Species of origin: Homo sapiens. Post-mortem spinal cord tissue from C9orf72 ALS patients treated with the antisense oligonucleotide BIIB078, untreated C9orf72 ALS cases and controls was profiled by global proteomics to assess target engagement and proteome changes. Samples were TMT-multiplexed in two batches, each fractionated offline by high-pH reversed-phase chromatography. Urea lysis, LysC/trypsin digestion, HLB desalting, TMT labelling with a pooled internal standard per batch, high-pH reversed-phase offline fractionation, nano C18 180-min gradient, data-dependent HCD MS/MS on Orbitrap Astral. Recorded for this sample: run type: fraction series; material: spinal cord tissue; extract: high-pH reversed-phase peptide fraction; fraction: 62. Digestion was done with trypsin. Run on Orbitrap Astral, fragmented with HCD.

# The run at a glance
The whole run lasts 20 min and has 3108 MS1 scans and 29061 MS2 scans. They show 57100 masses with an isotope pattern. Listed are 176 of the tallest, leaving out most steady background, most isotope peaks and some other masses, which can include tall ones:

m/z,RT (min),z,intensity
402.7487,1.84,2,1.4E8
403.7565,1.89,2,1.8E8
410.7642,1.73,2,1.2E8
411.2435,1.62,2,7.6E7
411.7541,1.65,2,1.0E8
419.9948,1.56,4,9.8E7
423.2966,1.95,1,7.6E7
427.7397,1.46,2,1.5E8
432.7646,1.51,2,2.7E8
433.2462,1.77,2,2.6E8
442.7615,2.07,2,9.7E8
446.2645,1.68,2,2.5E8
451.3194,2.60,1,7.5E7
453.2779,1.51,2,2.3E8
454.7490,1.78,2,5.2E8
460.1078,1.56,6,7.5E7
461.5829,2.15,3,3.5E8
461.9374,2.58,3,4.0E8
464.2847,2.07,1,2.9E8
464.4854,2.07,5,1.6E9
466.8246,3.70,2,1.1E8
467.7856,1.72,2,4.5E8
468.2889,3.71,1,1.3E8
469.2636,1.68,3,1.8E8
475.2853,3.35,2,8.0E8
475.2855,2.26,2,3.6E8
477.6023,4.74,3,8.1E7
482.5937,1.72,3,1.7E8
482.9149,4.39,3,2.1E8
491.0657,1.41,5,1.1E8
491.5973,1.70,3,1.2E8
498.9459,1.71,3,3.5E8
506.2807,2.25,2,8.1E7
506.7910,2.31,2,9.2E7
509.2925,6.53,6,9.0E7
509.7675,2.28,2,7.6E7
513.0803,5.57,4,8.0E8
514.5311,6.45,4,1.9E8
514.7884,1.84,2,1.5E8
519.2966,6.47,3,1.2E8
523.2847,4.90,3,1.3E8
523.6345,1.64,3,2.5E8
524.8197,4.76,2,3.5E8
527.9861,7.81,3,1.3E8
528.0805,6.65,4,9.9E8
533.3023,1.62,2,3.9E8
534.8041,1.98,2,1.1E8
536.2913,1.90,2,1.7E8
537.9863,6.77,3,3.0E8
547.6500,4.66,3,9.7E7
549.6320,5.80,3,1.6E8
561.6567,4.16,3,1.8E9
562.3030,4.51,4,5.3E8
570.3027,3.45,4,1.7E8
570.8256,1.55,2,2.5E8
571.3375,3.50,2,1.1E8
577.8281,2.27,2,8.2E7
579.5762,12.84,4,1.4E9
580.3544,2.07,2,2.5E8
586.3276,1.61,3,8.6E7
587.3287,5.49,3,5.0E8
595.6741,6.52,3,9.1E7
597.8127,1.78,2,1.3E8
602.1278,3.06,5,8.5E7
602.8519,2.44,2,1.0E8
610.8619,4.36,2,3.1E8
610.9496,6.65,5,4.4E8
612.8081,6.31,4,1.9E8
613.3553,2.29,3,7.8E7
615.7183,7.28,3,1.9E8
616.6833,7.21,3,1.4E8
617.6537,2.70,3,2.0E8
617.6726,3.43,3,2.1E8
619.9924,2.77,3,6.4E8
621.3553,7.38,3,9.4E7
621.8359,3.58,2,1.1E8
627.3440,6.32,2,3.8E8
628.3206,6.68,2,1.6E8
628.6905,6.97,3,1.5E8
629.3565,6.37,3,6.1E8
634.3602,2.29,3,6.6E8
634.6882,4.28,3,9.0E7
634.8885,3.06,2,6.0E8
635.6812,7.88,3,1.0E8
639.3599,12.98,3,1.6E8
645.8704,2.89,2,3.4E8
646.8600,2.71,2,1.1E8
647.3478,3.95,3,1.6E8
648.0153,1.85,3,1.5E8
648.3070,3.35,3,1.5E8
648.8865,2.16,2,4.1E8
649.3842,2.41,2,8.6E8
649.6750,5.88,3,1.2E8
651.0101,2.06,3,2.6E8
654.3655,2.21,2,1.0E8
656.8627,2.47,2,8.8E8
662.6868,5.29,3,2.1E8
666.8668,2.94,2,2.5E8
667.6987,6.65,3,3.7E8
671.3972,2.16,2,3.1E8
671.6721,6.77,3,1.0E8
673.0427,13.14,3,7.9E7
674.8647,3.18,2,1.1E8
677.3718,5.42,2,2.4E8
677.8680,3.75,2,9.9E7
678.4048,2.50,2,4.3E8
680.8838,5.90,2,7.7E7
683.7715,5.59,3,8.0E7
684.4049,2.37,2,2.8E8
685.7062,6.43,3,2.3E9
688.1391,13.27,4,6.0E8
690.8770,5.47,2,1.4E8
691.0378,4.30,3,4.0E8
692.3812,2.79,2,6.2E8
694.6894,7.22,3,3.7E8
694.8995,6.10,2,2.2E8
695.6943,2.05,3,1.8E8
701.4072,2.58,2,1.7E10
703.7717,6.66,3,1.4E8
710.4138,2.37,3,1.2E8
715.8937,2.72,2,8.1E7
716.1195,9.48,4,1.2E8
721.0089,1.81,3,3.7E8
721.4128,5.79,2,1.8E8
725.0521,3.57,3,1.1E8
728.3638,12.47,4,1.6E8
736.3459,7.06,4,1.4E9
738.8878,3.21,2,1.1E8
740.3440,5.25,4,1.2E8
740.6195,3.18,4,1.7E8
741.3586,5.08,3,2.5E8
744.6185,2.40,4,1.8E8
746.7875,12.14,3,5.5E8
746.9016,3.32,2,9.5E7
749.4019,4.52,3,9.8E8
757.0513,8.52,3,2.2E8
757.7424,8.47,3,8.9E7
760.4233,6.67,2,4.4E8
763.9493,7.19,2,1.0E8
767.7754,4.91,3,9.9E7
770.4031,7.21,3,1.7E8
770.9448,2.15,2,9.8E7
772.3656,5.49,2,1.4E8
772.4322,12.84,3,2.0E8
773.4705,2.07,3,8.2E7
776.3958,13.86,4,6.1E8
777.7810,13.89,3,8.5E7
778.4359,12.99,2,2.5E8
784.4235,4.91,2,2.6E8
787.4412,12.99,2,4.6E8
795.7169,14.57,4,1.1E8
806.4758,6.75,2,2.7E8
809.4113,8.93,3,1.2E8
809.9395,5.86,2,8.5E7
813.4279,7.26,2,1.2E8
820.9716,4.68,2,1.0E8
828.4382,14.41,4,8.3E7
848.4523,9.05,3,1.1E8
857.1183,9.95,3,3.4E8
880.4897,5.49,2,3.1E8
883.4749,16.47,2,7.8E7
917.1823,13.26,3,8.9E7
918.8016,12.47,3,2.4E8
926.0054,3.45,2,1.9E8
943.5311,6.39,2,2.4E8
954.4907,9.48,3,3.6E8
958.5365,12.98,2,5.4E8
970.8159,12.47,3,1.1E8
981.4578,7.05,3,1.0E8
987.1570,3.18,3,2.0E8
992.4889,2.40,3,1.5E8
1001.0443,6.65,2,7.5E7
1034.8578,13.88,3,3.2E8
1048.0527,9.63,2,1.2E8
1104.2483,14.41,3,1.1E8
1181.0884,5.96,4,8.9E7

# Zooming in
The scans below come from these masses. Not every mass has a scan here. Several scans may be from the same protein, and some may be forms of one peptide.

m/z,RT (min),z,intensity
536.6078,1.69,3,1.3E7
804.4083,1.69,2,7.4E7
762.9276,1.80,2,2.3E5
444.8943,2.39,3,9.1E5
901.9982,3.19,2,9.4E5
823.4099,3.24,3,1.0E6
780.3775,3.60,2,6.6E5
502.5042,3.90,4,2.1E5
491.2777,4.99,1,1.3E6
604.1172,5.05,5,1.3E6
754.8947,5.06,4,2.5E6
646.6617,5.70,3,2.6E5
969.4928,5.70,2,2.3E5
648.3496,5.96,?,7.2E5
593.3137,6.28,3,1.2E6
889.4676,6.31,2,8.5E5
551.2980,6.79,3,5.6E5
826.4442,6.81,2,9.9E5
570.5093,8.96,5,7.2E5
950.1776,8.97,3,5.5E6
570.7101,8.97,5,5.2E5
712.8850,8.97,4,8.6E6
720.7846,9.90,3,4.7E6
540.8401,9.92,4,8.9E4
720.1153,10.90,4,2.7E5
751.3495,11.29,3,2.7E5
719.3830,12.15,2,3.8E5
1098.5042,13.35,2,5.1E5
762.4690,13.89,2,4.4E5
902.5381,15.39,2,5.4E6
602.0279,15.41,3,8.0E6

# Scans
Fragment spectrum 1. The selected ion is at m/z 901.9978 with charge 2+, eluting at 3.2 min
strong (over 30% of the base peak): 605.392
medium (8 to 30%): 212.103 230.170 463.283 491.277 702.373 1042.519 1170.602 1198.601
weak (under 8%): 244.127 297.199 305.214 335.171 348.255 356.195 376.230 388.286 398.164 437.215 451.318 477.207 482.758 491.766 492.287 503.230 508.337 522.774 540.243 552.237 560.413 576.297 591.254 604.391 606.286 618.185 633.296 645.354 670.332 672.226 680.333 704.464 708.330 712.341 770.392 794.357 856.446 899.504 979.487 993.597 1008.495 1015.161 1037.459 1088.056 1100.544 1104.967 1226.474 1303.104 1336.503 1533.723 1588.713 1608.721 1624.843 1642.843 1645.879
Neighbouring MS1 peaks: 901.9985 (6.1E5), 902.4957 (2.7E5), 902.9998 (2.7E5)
Assigned peaks:
451.318  y1 +K[TMTpro]
508.337  y2 +G
605.392  y3 +P
704.464  y4 +V
491.277  b2 +[TMTpro]-GE
645.354  b4 +PG
702.373  b5 +G
856.446  b7 +PG
1042.519  b9 +AD
1198.601  b11 +GV
463.283  a2
1170.602  a11
212.103  internal PGG
398.164  internal PGADG
437.215  internal PGGPGA
305.214  intact tag
Possible peptides:
1) [TMTpro]-GEPGGPGADGVPGK[TMTpro] [99%]

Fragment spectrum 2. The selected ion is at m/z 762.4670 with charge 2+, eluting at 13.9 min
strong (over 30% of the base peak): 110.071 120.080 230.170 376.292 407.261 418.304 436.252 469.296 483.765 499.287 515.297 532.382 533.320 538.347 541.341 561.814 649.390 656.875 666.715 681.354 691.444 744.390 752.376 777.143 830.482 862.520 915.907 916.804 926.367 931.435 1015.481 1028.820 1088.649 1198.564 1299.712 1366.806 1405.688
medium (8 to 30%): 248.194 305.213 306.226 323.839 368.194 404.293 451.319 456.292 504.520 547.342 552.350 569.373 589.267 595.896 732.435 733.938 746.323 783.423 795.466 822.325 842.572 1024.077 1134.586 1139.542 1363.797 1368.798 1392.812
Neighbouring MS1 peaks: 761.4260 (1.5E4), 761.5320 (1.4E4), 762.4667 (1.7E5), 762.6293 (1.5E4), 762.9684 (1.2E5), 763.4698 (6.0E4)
Assigned peaks:
456.292  y4
569.373  y5 +L
732.435  y6 +Y
552.350  y5-NH3
376.292  a1
120.080  F immonium
305.213  intact tag
Possible peptides:
1) [TMTpro]-VFLQYLPAIR [75%]

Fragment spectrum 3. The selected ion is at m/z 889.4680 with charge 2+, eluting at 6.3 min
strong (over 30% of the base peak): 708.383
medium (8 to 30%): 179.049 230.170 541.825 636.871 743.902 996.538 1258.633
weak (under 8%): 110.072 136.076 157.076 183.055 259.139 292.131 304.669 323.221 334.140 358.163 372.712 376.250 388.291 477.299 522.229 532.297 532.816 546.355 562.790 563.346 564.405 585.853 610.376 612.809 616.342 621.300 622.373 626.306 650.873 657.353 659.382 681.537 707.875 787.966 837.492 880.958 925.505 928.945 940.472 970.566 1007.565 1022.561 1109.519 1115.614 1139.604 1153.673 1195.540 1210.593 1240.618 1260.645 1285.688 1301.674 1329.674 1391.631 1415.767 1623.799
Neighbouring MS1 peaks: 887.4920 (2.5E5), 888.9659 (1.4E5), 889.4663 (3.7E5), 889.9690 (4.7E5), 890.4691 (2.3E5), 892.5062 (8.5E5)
Assigned peaks:
179.049  y1 +C[Carbamidomethyl]
292.131  y2 +I
1153.673  b5
650.873  b6^2+ +F
1415.767  b7 +D
708.383  b7^2+
743.902  b8^2+ +A
880.958  precursor-NH3^2+
334.140  internal AFD
Possible peptides:
1) [TMTpro]-SK[TMTpro]EEAFDAIC[Carbamidomethyl] [98%]

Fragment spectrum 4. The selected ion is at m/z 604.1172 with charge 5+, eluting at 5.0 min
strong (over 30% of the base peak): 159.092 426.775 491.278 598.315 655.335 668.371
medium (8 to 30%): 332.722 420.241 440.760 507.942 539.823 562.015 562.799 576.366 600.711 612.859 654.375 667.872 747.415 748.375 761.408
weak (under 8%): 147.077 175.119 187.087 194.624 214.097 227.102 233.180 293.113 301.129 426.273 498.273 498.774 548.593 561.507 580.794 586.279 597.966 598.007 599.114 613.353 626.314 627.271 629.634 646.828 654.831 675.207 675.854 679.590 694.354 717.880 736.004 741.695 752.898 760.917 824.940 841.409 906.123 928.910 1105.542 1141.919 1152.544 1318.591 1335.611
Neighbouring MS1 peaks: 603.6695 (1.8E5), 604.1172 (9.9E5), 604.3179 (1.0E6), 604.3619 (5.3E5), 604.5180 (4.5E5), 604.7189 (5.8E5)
Assigned peaks:
175.119  y1 +R
332.722  y3^2+ +GK[TMTpro]
440.760  y5^2+ +SE
498.273  y6^2+ +D
562.799  y7^2+ +E
598.315  y8^2+ +A
655.335  y9^2+ +N
748.375  y10^2+ +W
841.409  y11^2+ +W
420.241  b1 +[TMTpro]-D
426.775  b2^2+ +K[TMTpro]
539.823  b4^2+ +PE
668.371  b6^2+ +EQ
761.408  b7^2+ +W
646.828  y9-NH3^2+
752.898  b7-NH3^2+
600.711  precursor-NH3^5+
227.102  internal PE
301.129  internal WN
159.092  W immonium
498.774  y6^2+ 13C
Possible peptides:
1) [TMTpro]-DK[TMTpro]PEEQWWNAEDSEGK[TMTpro]R [99%]

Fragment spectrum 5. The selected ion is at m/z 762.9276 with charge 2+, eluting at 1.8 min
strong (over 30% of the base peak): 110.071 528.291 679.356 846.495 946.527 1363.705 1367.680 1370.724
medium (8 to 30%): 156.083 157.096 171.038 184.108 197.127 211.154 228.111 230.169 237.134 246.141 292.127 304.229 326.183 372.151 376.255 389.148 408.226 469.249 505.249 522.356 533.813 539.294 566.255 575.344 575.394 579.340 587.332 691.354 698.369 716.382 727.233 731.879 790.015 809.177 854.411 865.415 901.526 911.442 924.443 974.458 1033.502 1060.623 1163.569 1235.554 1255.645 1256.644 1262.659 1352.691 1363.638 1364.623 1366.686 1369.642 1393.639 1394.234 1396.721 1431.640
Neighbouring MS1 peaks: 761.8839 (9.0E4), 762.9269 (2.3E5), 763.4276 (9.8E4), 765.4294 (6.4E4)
Assigned peaks:
579.340  y5
846.495  y8 +PLG
679.356  b4
946.527  b7 +PLG
326.183  y3-NH3
110.071  H immonium
Possible peptides:
1) [TMTpro]-STGEPLGHVPAR [60%]

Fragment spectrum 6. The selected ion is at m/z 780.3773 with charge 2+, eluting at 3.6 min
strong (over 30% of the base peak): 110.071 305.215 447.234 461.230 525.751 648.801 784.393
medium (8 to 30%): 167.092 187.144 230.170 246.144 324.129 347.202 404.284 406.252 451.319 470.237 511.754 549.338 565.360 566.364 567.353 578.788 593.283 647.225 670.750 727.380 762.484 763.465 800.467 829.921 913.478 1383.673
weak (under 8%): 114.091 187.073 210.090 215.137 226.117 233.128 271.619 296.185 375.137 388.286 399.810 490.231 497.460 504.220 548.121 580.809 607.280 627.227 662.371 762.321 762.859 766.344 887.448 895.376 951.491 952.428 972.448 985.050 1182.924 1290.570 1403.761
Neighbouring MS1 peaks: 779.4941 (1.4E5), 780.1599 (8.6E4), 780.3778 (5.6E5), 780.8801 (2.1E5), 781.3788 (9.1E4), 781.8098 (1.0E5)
Assigned peaks:
246.144  y2 +IN
404.284  b1 +[TMTpro]-V
567.353  b2 +Y
727.380  b3 +C[Carbamidomethyl]
784.393  b4 +G
461.230  b5^2+ +H
525.751  b6^2+ +E
607.280  b7^2+ +Y
549.338  b2-H2O
648.801  b8-H2O^2+
187.144  internal TI-CO
215.137  internal TI
324.129  internal GHE
110.071  H immonium
305.215  intact tag
Possible peptides:
1) [TMTpro]-VYC[Carbamidomethyl]GHEYTIN [99%]

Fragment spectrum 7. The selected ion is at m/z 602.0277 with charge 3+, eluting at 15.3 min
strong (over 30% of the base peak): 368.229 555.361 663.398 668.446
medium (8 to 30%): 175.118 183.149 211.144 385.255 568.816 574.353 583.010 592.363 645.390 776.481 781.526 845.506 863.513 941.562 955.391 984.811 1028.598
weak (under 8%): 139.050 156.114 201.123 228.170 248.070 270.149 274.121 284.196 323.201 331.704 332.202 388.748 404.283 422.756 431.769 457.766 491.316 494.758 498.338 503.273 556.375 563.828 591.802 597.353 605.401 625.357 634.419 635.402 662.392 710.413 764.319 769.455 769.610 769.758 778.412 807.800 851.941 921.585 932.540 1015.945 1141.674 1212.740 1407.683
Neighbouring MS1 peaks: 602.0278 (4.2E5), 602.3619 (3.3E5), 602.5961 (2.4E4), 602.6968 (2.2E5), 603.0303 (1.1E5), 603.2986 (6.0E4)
Assigned peaks:
175.118  y1 +R
385.255  y3 +PL
498.338  y4 +L
555.361  y5 +G
668.446  y6 +L
781.526  y7 +L
941.562  y8 +C[Carbamidomethyl]
1028.598  y9 +S
1141.674  y10 +L
404.283  b1 +[TMTpro]-V
491.316  b2 +S
592.363  b3 +T
663.398  b4 +A
776.481  b5 +L
863.513  b6 +S
368.229  y3-NH3
574.353  b3-H2O
645.390  b4-H2O
845.506  b6-H2O
635.402  a4
183.149  internal LP-CO
201.123  internal LS
211.144  internal LP
248.070  internal SC[Carbamidomethyl]
274.121  internal C[Carbamidomethyl]L
284.196  internal LLG
Possible peptides:
1) [TMTpro]-VSTALSC[Carbamidomethyl]LLGLPLR [99%]

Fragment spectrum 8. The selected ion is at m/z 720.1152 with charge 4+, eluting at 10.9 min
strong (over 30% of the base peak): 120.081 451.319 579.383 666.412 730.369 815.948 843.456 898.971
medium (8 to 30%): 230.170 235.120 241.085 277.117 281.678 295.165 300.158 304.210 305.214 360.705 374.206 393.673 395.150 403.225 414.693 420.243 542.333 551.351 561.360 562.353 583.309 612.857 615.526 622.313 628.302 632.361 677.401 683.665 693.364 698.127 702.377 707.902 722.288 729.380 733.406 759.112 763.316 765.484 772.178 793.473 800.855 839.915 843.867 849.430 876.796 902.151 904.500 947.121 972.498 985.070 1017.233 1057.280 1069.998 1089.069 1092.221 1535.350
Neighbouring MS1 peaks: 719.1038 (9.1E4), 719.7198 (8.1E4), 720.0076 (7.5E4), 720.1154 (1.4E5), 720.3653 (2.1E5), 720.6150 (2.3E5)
Assigned peaks:
451.319  y1 +K[TMTpro]
579.383  y2 +Q
793.473  y4 +DV
420.243  b1 +[TMTpro]-D
583.309  b2 +Y
730.369  b3 +F
843.456  b4 +L
972.498  b5 +E
562.353  y2-NH3
281.678  y2-NH3^2+
702.377  a3
395.150  internal PHC[Carbamidomethyl]
120.081  F immonium
305.214  intact tag
Possible peptides:
1) [TMTpro]-DYFLEFEGDPHC[Carbamidomethyl]LRDVQK[TMTpro] as its M+1 isotope [80%]

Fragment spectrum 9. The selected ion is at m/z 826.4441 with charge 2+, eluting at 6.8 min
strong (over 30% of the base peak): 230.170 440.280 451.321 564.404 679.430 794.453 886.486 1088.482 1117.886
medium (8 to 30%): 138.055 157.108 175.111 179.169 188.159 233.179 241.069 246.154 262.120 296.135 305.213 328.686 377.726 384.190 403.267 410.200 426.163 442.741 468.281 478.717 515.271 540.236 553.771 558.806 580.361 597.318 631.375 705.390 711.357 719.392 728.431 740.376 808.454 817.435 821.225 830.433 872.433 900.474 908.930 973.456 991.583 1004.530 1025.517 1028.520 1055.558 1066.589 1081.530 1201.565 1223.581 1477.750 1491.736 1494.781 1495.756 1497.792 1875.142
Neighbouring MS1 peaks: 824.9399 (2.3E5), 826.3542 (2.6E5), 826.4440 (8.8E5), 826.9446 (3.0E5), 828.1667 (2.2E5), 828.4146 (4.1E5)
Assigned peaks:
451.321  y1 +K[TMTpro]
564.404  y2 +I
679.430  y3 +D
794.453  y4 +D
1055.558  y6 +NF
468.281  b1 +[TMTpro]-Y
597.318  b2 +E
711.357  b3 +N
973.456  b5 +FD
1088.482  b6 +D
1201.565  b7 +I
440.280  a1
817.435  precursor-H2O^2+
305.213  intact tag
Possible peptides:
1) [TMTpro]-YENFDDIK[TMTpro] [99%]

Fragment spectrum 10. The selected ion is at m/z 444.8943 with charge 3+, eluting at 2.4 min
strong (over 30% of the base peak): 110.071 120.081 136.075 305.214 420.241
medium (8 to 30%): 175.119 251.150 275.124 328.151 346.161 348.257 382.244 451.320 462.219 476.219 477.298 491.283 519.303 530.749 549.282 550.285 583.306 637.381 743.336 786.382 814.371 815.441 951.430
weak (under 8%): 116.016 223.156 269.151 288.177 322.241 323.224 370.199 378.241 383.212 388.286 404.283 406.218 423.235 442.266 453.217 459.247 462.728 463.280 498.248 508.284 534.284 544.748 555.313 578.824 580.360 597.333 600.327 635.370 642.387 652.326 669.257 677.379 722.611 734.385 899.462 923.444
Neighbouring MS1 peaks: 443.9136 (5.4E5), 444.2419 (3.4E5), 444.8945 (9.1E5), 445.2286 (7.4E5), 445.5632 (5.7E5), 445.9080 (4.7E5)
Assigned peaks:
382.244  y3 +HLI
519.303  y4 +H
420.241  b1 +[TMTpro]-D
583.306  b2 +Y
743.336  b3 +C[Carbamidomethyl]
814.371  b4 +A
951.430  b5 +H
476.219  b5^2+
544.748  b6^2+ +H
555.313  a2
786.382  a4
223.156  internal HL-CO
251.150  internal HL
275.124  internal HH
346.161  internal AHH
459.247  internal AHHL
110.071  H immonium
136.075  Y immonium
305.214  intact tag
Possible peptides:
1) [TMTpro]-DYC[Carbamidomethyl]AHHLI [99%]

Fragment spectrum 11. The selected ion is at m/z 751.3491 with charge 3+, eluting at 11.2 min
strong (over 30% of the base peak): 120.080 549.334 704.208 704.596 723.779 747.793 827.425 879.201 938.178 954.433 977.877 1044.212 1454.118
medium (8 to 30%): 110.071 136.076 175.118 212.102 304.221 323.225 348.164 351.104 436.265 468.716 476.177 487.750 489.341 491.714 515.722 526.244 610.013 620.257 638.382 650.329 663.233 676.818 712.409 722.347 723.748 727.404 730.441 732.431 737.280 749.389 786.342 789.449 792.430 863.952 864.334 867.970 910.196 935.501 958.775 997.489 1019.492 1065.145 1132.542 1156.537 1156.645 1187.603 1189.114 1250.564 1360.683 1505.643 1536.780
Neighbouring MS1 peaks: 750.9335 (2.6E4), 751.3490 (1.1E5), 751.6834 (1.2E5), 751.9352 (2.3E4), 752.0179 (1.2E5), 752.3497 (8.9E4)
Assigned peaks:
175.118  y1 +R
786.342  y6
954.433  y8 +PA
526.244  y9^2+ +P
549.334  b2 +[TMTpro]-ML
712.409  b3 +Y
827.425  b4 +D
468.716  y8-H2O^2+
120.080  F immonium
136.076  Y immonium
Possible peptides:
1) [TMTpro]-MLYDMENPPADEYFGR [90%]

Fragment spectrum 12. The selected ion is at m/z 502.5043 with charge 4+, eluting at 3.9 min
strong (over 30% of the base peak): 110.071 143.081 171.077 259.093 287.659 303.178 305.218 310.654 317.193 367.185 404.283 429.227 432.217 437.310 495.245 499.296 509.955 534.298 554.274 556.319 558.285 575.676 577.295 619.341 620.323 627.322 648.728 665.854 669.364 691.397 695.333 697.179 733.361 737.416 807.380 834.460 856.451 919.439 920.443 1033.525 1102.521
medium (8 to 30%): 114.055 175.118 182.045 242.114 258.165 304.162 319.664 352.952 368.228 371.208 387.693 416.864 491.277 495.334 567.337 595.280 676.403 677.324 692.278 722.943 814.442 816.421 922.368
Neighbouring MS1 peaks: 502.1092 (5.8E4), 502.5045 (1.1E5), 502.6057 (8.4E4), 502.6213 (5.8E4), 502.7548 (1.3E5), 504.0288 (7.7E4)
Assigned peaks:
175.118  y1 +R
303.178  y3 +GA
620.323  y6 +GLM[Oxidation]
733.361  y7 +P[Oxidation]
367.185  y7^2+
491.277  b2 +[TMTpro]-GE
695.333  b4 +M[Oxidation]G
920.443  b7 +PAG
1033.525  b8 +I
499.296  y5-CH4SO
556.319  y6-CH4SO
669.364  y7-CH4SO
677.324  b4-H2O
856.451  b7-CH4SO
Possible peptides:
1) [TMTpro]-GEM[Oxidation]GPAGIP[Oxidation]GAP[Oxidation]GLM[Oxidation]GAR [40%]

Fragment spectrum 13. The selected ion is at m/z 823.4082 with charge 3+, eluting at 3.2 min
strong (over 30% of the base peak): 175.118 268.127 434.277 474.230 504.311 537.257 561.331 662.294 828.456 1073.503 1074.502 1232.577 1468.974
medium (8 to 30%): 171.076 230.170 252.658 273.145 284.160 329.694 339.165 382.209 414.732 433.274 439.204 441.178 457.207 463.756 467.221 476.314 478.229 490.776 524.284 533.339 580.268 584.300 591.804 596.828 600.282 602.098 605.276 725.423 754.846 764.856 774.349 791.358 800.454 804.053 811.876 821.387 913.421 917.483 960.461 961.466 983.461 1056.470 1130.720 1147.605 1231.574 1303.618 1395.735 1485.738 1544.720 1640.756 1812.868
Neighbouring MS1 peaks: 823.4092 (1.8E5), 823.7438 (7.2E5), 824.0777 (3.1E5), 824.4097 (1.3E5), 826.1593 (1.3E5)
Assigned peaks:
175.118  y1 +R
474.230  y4 +P[Oxidation]GE
605.276  y5 +M
662.294  y6 +G
960.461  y9 +GLQ
1073.503  y10 +P[Oxidation]
537.257  y10^2+
1231.574  y12 +GT
1640.756  y17
433.274  b2 +[TMTpro]-GA
504.311  b3 +A
561.331  b4 +G
828.456  b7 +PP[Oxidation]G
1395.735  b14
457.207  y4-NH3
1056.470  y10-NH3
811.876  y17-H2O^2+
476.314  a3
533.339  a4
171.076  internal P[Oxidation]G
268.127  internal GPP[Oxidation]
284.160  internal P[Oxidation]GL
339.165  internal AGPP[Oxidation]
478.229  internal PP[Oxidation]GPP[Oxidation]
600.282  internal P[Oxidation]GLQGM
961.466  y9 13C
Possible peptides:
1) [TMTpro]-GAAGPP[Oxidation]GPP[Oxidation]GAAGTP[Oxidation]GLQGMP[Oxidation]GER [35%]

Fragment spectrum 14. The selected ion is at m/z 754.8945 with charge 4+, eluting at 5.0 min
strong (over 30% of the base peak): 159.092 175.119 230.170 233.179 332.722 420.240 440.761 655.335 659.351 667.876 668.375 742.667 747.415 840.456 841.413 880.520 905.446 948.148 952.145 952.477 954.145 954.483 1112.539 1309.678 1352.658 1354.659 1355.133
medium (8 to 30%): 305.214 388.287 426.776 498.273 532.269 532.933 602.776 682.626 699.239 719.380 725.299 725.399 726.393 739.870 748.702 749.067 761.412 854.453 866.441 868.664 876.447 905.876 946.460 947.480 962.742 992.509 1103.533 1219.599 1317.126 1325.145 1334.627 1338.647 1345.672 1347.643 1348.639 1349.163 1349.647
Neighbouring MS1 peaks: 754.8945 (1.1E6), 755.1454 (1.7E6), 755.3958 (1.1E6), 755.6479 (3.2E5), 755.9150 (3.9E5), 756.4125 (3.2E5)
The same neutral mass as scan 4, in a different charge state and at about the same time. The peaks in common include scan 4's b6^2+, b7^2+, y1, y3^2+, y5^2+, y6^2+, y9^2+ and y11^2+.
Assigned peaks:
175.119  y1 +R
332.722  y3^2+ +GK[TMTpro]
880.520  y5 +SE
440.761  y5^2+
498.273  y6^2+ +D
1309.678  y9 +NAE
655.335  y9^2+
841.413  y11^2+ +WW
905.446  y12^2+ +Q
866.441  y16^3+
420.240  b1 +[TMTpro]-D
426.776  b2^2+ +K[TMTpro]
668.375  b6^2+
761.412  b7^2+ +W
854.453  b8^2+ +W
1112.539  b13^2+
948.148  b16^3+ +EGK[TMTpro]
739.870  y10-NH3^2+
1103.533  b13-H2O^2+
159.092  W immonium
305.214  intact tag
Possible peptides:
1) [TMTpro]-DK[TMTpro]PEEQWWNAEDSEGK[TMTpro]R [99%]

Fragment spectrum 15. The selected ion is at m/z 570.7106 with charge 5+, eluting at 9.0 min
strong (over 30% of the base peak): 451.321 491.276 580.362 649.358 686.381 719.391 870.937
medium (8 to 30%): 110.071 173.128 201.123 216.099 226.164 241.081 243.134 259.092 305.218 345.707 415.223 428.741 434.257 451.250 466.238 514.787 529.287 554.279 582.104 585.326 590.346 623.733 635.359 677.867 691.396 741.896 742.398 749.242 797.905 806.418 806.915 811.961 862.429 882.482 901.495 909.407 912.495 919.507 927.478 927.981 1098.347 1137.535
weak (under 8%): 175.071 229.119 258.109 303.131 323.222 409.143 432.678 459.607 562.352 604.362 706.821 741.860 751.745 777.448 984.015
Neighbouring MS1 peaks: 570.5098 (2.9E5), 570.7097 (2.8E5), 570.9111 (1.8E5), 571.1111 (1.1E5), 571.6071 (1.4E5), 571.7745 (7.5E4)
Assigned peaks:
451.321  y1 +K[TMTpro]
226.164  y1^2+
580.362  y2 +E
882.482  y5 +SSQ
434.257  b1 +[TMTpro]-E
491.276  b2 +G
604.362  b3 +L
719.391  b4 +D
919.507  b6 +IS
585.326  b8^2+ +HL
649.358  b9^2+ +Q
677.867  b10^2+ +G
741.896  b11^2+ +Q
806.418  b12^2+ +E
870.937  b13^2+ +E
927.478  b14^2+ +L
984.015  b15^2+ +L
562.352  y2-H2O
691.396  y3-NH3
345.707  y3-H2O^2+
777.448  y4-H2O
901.495  b6-H2O
797.905  b12-NH3^2+
862.429  b13-NH3^2+
173.128  internal IS-CO
175.071  internal SS
201.123  internal IS
216.099  internal SQ
229.119  internal LD
241.081  internal EE-H2O
243.134  internal EL
258.109  internal QE
259.092  internal EE
303.131  internal SSQ
466.238  internal SHLQ
110.071  H immonium
742.398  b11^2+ 13C
806.915  b12^2+ 13C
927.981  b14^2+ 13C
Possible peptides:
1) [TMTpro]-EGLDISHLQGQEELLSSQEK[TMTpro] as its M+1 isotope [99%]

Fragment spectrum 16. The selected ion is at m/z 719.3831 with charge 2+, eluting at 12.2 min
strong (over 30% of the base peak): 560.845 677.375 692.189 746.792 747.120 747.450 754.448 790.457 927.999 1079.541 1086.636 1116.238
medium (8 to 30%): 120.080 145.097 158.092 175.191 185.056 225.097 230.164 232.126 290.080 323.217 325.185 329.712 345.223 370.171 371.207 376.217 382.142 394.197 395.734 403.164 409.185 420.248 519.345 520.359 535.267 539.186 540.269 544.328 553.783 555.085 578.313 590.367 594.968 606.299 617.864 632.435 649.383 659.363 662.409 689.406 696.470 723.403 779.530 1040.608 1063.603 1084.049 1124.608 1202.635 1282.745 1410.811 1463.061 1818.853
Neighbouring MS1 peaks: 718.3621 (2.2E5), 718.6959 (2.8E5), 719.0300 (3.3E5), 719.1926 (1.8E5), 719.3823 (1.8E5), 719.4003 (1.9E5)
Assigned peaks:
420.248  b1 +[TMTpro]-D
578.313  b3 +GT
677.375  b4 +V
790.457  b5 +L
1079.541  b7 +C[Carbamidomethyl]E
659.363  b4-H2O
649.383  a4
Possible peptides:
1) [TMTpro]-DGTVLC[Carbamidomethyl]ELIN [98%]

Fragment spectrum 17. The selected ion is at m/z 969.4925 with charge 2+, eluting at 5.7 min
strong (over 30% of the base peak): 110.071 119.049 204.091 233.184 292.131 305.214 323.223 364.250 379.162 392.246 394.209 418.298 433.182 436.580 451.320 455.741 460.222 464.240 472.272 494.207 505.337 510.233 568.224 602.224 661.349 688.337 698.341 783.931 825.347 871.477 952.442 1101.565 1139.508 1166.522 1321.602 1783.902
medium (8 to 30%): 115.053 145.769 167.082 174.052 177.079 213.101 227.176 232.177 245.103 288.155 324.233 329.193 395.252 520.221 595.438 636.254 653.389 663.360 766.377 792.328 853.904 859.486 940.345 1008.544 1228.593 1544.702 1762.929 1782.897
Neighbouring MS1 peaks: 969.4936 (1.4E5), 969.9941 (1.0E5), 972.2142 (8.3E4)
Assigned peaks:
451.320  y1 +K[TMTpro]
653.389  y3 +SD
1101.565  y7
392.246  b1 +[TMTpro]-S
505.337  b2 +I
952.442  b6
1228.593  b8 +YL
364.250  a1
305.214  intact tag
Possible peptides:
1) [TMTpro]-SIGC[Carbamidomethyl]DDYLGSDK[TMTpro] [99%]

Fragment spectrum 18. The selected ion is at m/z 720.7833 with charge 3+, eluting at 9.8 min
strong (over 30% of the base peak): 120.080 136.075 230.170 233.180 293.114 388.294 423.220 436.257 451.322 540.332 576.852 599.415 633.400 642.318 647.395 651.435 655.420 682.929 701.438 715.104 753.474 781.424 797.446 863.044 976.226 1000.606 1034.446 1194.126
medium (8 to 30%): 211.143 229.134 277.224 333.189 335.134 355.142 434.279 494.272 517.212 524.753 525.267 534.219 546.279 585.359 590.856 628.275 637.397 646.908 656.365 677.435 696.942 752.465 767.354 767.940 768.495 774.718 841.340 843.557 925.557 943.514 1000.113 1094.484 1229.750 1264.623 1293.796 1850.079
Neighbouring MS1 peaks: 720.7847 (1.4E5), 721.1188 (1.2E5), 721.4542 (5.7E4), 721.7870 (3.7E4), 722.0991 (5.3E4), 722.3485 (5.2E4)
Assigned peaks:
451.322  y1 +K[TMTpro]
655.420  y3 +GF
768.495  y4 +L
434.279  y5^2+ +V
646.908  y9^2+
863.044  y10^2+ +K[TMTpro]
436.257  b1 +[TMTpro]-M
540.332  b4^2+ +K[TMTpro]PN
590.856  b5^2+ +T
1293.796  b6 +L
647.395  b6^2+
696.942  b7^2+ +V
753.474  b8^2+ +L
715.104  precursor-NH3^3+
120.080  F immonium
Possible peptides:
1) [TMTpro]-MK[TMTpro]PNTLVLGFK[TMTpro] [99%]

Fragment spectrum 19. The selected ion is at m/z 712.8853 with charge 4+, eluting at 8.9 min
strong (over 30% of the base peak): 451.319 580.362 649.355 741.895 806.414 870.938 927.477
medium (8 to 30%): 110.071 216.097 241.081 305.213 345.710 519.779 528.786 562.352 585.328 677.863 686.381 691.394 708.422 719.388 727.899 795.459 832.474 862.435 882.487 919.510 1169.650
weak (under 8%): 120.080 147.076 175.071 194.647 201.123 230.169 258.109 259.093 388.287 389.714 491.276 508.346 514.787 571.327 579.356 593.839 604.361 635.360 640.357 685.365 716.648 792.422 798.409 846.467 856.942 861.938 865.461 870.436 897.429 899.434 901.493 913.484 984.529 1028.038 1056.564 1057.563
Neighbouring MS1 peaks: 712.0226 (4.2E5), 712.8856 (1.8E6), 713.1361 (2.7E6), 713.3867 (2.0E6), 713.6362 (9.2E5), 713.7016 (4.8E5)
Assigned peaks:
451.319  y1 +K[TMTpro]
580.362  y2 +E
708.422  y3 +Q
795.459  y4 +S
882.487  y5 +S
491.276  b2 +[TMTpro]-EG
604.361  b3 +L
719.388  b4 +D
832.474  b5 +I
919.510  b6 +S
1056.564  b7 +H
528.786  b7^2+
1169.650  b8 +L
585.328  b8^2+
649.355  b9^2+ +Q
677.863  b10^2+ +G
741.895  b11^2+ +Q
806.414  b12^2+ +E
870.938  b13^2+ +E
927.477  b14^2+ +L
562.352  y2-H2O
691.394  y3-NH3
345.710  y3-H2O^2+
389.714  y4-NH3^2+
865.461  y5-NH3
901.493  b6-H2O
519.779  b7-H2O^2+
640.357  b9-H2O^2+
861.938  b13-H2O^2+
862.435  b13-NH3^2+
147.076  internal SS-CO
175.071  internal SS
201.123  internal IS
216.097  internal SQ
241.081  internal EE-H2O
258.109  internal QE
259.093  internal EE
110.071  H immonium
305.213  intact tag
1057.563  b7 13C
Possible peptides:
1) [TMTpro]-EGLDISHLQGQEELLSSQEK[TMTpro] [99%]

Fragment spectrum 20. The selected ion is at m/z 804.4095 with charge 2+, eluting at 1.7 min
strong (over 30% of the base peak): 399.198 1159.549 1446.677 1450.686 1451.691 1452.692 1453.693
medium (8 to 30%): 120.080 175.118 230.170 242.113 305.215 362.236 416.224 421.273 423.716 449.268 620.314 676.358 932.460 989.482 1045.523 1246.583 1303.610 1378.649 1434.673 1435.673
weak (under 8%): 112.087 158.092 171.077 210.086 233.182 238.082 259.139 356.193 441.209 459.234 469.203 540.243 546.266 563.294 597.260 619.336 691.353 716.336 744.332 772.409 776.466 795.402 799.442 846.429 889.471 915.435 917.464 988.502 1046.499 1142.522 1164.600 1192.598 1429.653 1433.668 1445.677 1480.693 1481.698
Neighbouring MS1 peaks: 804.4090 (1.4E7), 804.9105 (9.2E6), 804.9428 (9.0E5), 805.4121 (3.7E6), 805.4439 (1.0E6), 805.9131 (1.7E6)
Assigned peaks:
175.118  y1 +R
416.224  y4 +P[Oxidation]GA
563.294  y5 +F
620.314  y6 +G
691.353  y7 +A
932.460  y10 +P[Oxidation]GA
989.482  y11 +G
1046.499  y12 +G
1159.549  y13 +P[Oxidation]
1246.583  y14 +S
362.236  b1 +[TMTpro]-G
449.268  b2 +S
619.336  b4 +P[Oxidation]G
676.358  b5 +G
846.429  b7 +P[Oxidation]G
917.464  b8 +A
988.502  b9 +A
1045.523  b10 +G
1192.598  b11 +F
158.092  y1-NH3
399.198  y4-NH3
546.266  y5-NH3
915.435  y10-NH3
1142.522  y13-NH3
421.273  a2
889.471  a8
1164.600  a11
795.402  precursor-H2O^2+
242.113  internal P[Oxidation]GA
469.203  internal P[Oxidation]GGP[Oxidation]GA
112.087  R-NH3 immonium
120.080  F immonium
305.215  intact tag
Possible peptides:
1) [TMTpro]-GSP[Oxidation]GGP[Oxidation]GAAGFP[Oxidation]GAR [75%]

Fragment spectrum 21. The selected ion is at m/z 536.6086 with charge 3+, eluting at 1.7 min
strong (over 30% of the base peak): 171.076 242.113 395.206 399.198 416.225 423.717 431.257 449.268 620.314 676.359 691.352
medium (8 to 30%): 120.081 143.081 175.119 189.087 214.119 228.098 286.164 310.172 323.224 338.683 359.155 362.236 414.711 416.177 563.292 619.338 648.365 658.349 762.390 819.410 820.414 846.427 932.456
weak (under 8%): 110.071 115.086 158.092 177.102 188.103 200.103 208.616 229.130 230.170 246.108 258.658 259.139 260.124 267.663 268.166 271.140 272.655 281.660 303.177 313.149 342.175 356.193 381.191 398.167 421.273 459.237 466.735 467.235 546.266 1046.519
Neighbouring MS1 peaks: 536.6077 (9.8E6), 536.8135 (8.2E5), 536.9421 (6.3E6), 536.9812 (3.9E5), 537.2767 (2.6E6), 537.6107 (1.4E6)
Assigned peaks:
175.119  y1 +R
303.177  y3 +GA
416.225  y4 +P[Oxidation]
208.616  y4^2+
563.292  y5 +F
620.314  y6 +G
691.352  y7 +A
762.390  y8 +A
819.410  y9 +G
932.456  y10 +P[Oxidation]
466.735  y10^2+
362.236  b1 +[TMTpro]-G
449.268  b2 +S
619.338  b4 +P[Oxidation]G
676.359  b5 +G
846.427  b7 +P[Oxidation]G
158.092  y1-NH3
229.130  y2-NH3
399.198  y4-NH3
200.103  y4-NH3^2+
546.266  y5-NH3
431.257  b2-H2O
658.349  b5-H2O
421.273  a2
648.365  a5
115.086  internal AA-CO
143.081  internal AA
171.076  internal P[Oxidation]G
228.098  internal P[Oxidation]GG
242.113  internal P[Oxidation]GA
313.149  internal P[Oxidation]GAA
398.167  internal P[Oxidation]GGP[Oxidation]G
120.081  F immonium
467.235  y10^2+ 13C
Possible peptides:
1) [TMTpro]-GSP[Oxidation]GGP[Oxidation]GAAGFP[Oxidation]GAR [75%]

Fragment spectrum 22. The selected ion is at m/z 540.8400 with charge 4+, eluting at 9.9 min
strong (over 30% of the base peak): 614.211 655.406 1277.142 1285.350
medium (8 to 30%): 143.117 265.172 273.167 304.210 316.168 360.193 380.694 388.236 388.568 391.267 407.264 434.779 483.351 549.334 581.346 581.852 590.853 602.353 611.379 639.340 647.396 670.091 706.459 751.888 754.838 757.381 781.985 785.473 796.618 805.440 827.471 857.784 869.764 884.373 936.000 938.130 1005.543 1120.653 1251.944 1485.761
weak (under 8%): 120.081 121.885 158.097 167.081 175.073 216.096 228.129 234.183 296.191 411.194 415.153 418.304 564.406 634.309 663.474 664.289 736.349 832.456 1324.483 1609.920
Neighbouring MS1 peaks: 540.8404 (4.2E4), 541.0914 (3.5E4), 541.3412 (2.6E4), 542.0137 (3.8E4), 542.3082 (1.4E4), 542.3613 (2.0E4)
The same neutral mass as scan 18, in a different charge state and at about the same time. The peaks in common include that scan's b5^2+, b6^2+ and y3.
Assigned peaks:
655.406  y3 +GFK[TMTpro]
434.779  b2^2+ +[TMTpro]-MK[TMTpro]
590.853  b5^2+ +PNT
647.396  b6^2+ +L
781.985  b9^2+ +VLG
581.852  b5-H2O^2+
120.081  F immonium
Possible peptides:
1) [TMTpro]-MK[TMTpro]PNTLVLGFK[TMTpro] [90%]

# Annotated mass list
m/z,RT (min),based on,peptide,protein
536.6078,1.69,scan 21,[TMTpro]-GSP[Oxidation]GGP[Oxidation]GAAGFP[Oxidation]GAR (uncertain),"COL3A1, if the peptide is right"
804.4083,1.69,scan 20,[TMTpro]-GSP[Oxidation]GGP[Oxidation]GAAGFP[Oxidation]GAR (uncertain),"COL3A1, if the peptide is right"
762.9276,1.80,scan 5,[TMTpro]-STGEPLGHVPAR (uncertain),"LPP, if the peptide is right"
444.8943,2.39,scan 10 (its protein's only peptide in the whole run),[TMTpro]-DYC[Carbamidomethyl]AHHLI,NDUFB7 (rests on one peptide)
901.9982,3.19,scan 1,[TMTpro]-GEPGGPGADGVPGK[TMTpro],COL3A1
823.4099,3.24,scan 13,[TMTpro]-GAAGPP[Oxidation]GPP[Oxidation]GAAGTP[Oxidation]GLQGMP[Oxidation]GER (only a guess),"COL3A1, if the peptide is right"
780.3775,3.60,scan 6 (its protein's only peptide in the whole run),[TMTpro]-VYC[Carbamidomethyl]GHEYTIN,HAGH (rests on one peptide)
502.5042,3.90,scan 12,[TMTpro]-GEM[Oxidation]GPAGIP[Oxidation]GAP[Oxidation]GLM[Oxidation]GAR (only a guess),"COL3A1, if the peptide is right"
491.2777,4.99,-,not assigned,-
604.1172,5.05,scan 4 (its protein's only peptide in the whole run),[TMTpro]-DK[TMTpro]PEEQWWNAEDSEGK[TMTpro]R,CRK (rests on one peptide)
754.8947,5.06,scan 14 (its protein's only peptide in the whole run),[TMTpro]-DK[TMTpro]PEEQWWNAEDSEGK[TMTpro]R,CRK (rests on one peptide)
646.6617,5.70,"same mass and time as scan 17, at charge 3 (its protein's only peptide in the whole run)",[TMTpro]-SIGC[Carbamidomethyl]DDYLGSDK[TMTpro],THSD4 (rests on one peptide)
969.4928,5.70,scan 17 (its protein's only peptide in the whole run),[TMTpro]-SIGC[Carbamidomethyl]DDYLGSDK[TMTpro],THSD4 (rests on one peptide)
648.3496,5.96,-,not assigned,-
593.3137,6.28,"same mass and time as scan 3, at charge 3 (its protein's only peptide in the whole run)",[TMTpro]-SK[TMTpro]EEAFDAIC[Carbamidomethyl],TPPP3 (rests on one peptide)
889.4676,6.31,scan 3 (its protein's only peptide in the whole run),[TMTpro]-SK[TMTpro]EEAFDAIC[Carbamidomethyl],TPPP3 (rests on one peptide)
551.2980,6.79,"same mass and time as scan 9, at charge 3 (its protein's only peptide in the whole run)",[TMTpro]-YENFDDIK[TMTpro],PIK3C3 (rests on one peptide)
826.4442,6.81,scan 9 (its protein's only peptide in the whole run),[TMTpro]-YENFDDIK[TMTpro],PIK3C3 (rests on one peptide)
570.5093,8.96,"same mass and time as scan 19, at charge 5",[TMTpro]-EGLDISHLQGQEELLSSQEK[TMTpro],SLC12A2
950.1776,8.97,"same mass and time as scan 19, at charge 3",[TMTpro]-EGLDISHLQGQEELLSSQEK[TMTpro],SLC12A2
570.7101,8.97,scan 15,[TMTpro]-EGLDISHLQGQEELLSSQEK[TMTpro] as its M+1 isotope,SLC12A2
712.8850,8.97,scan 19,[TMTpro]-EGLDISHLQGQEELLSSQEK[TMTpro],SLC12A2
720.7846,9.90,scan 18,[TMTpro]-MK[TMTpro]PNTLVLGFK[TMTpro],SLC12A2
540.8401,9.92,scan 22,[TMTpro]-MK[TMTpro]PNTLVLGFK[TMTpro],SLC12A2
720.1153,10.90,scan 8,[TMTpro]-DYFLEFEGDPHC[Carbamidomethyl]LRDVQK[TMTpro] as its M+1 isotope (uncertain),"GNA13, if the peptide is right"
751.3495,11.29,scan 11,[TMTpro]-MLYDMENPPADEYFGR,LPP
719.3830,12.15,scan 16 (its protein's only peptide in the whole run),[TMTpro]-DGTVLC[Carbamidomethyl]ELIN,TAGLN2 (rests on one peptide)
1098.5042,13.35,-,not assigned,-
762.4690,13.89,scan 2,[TMTpro]-VFLQYLPAIR (uncertain),"GNA13, if the peptide is right"
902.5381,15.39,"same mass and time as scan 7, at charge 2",[TMTpro]-VSTALSC[Carbamidomethyl]LLGLPLR,RTCA
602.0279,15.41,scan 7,[TMTpro]-VSTALSC[Carbamidomethyl]LLGLPLR,RTCA

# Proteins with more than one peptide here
- Scans 15, 18, 19 and 22: 2 peptides of Solute carrier family 12 member 2 (SLC12A2, P55011). These scans cover residues 879-889 and 924-943 of its 1212 residues.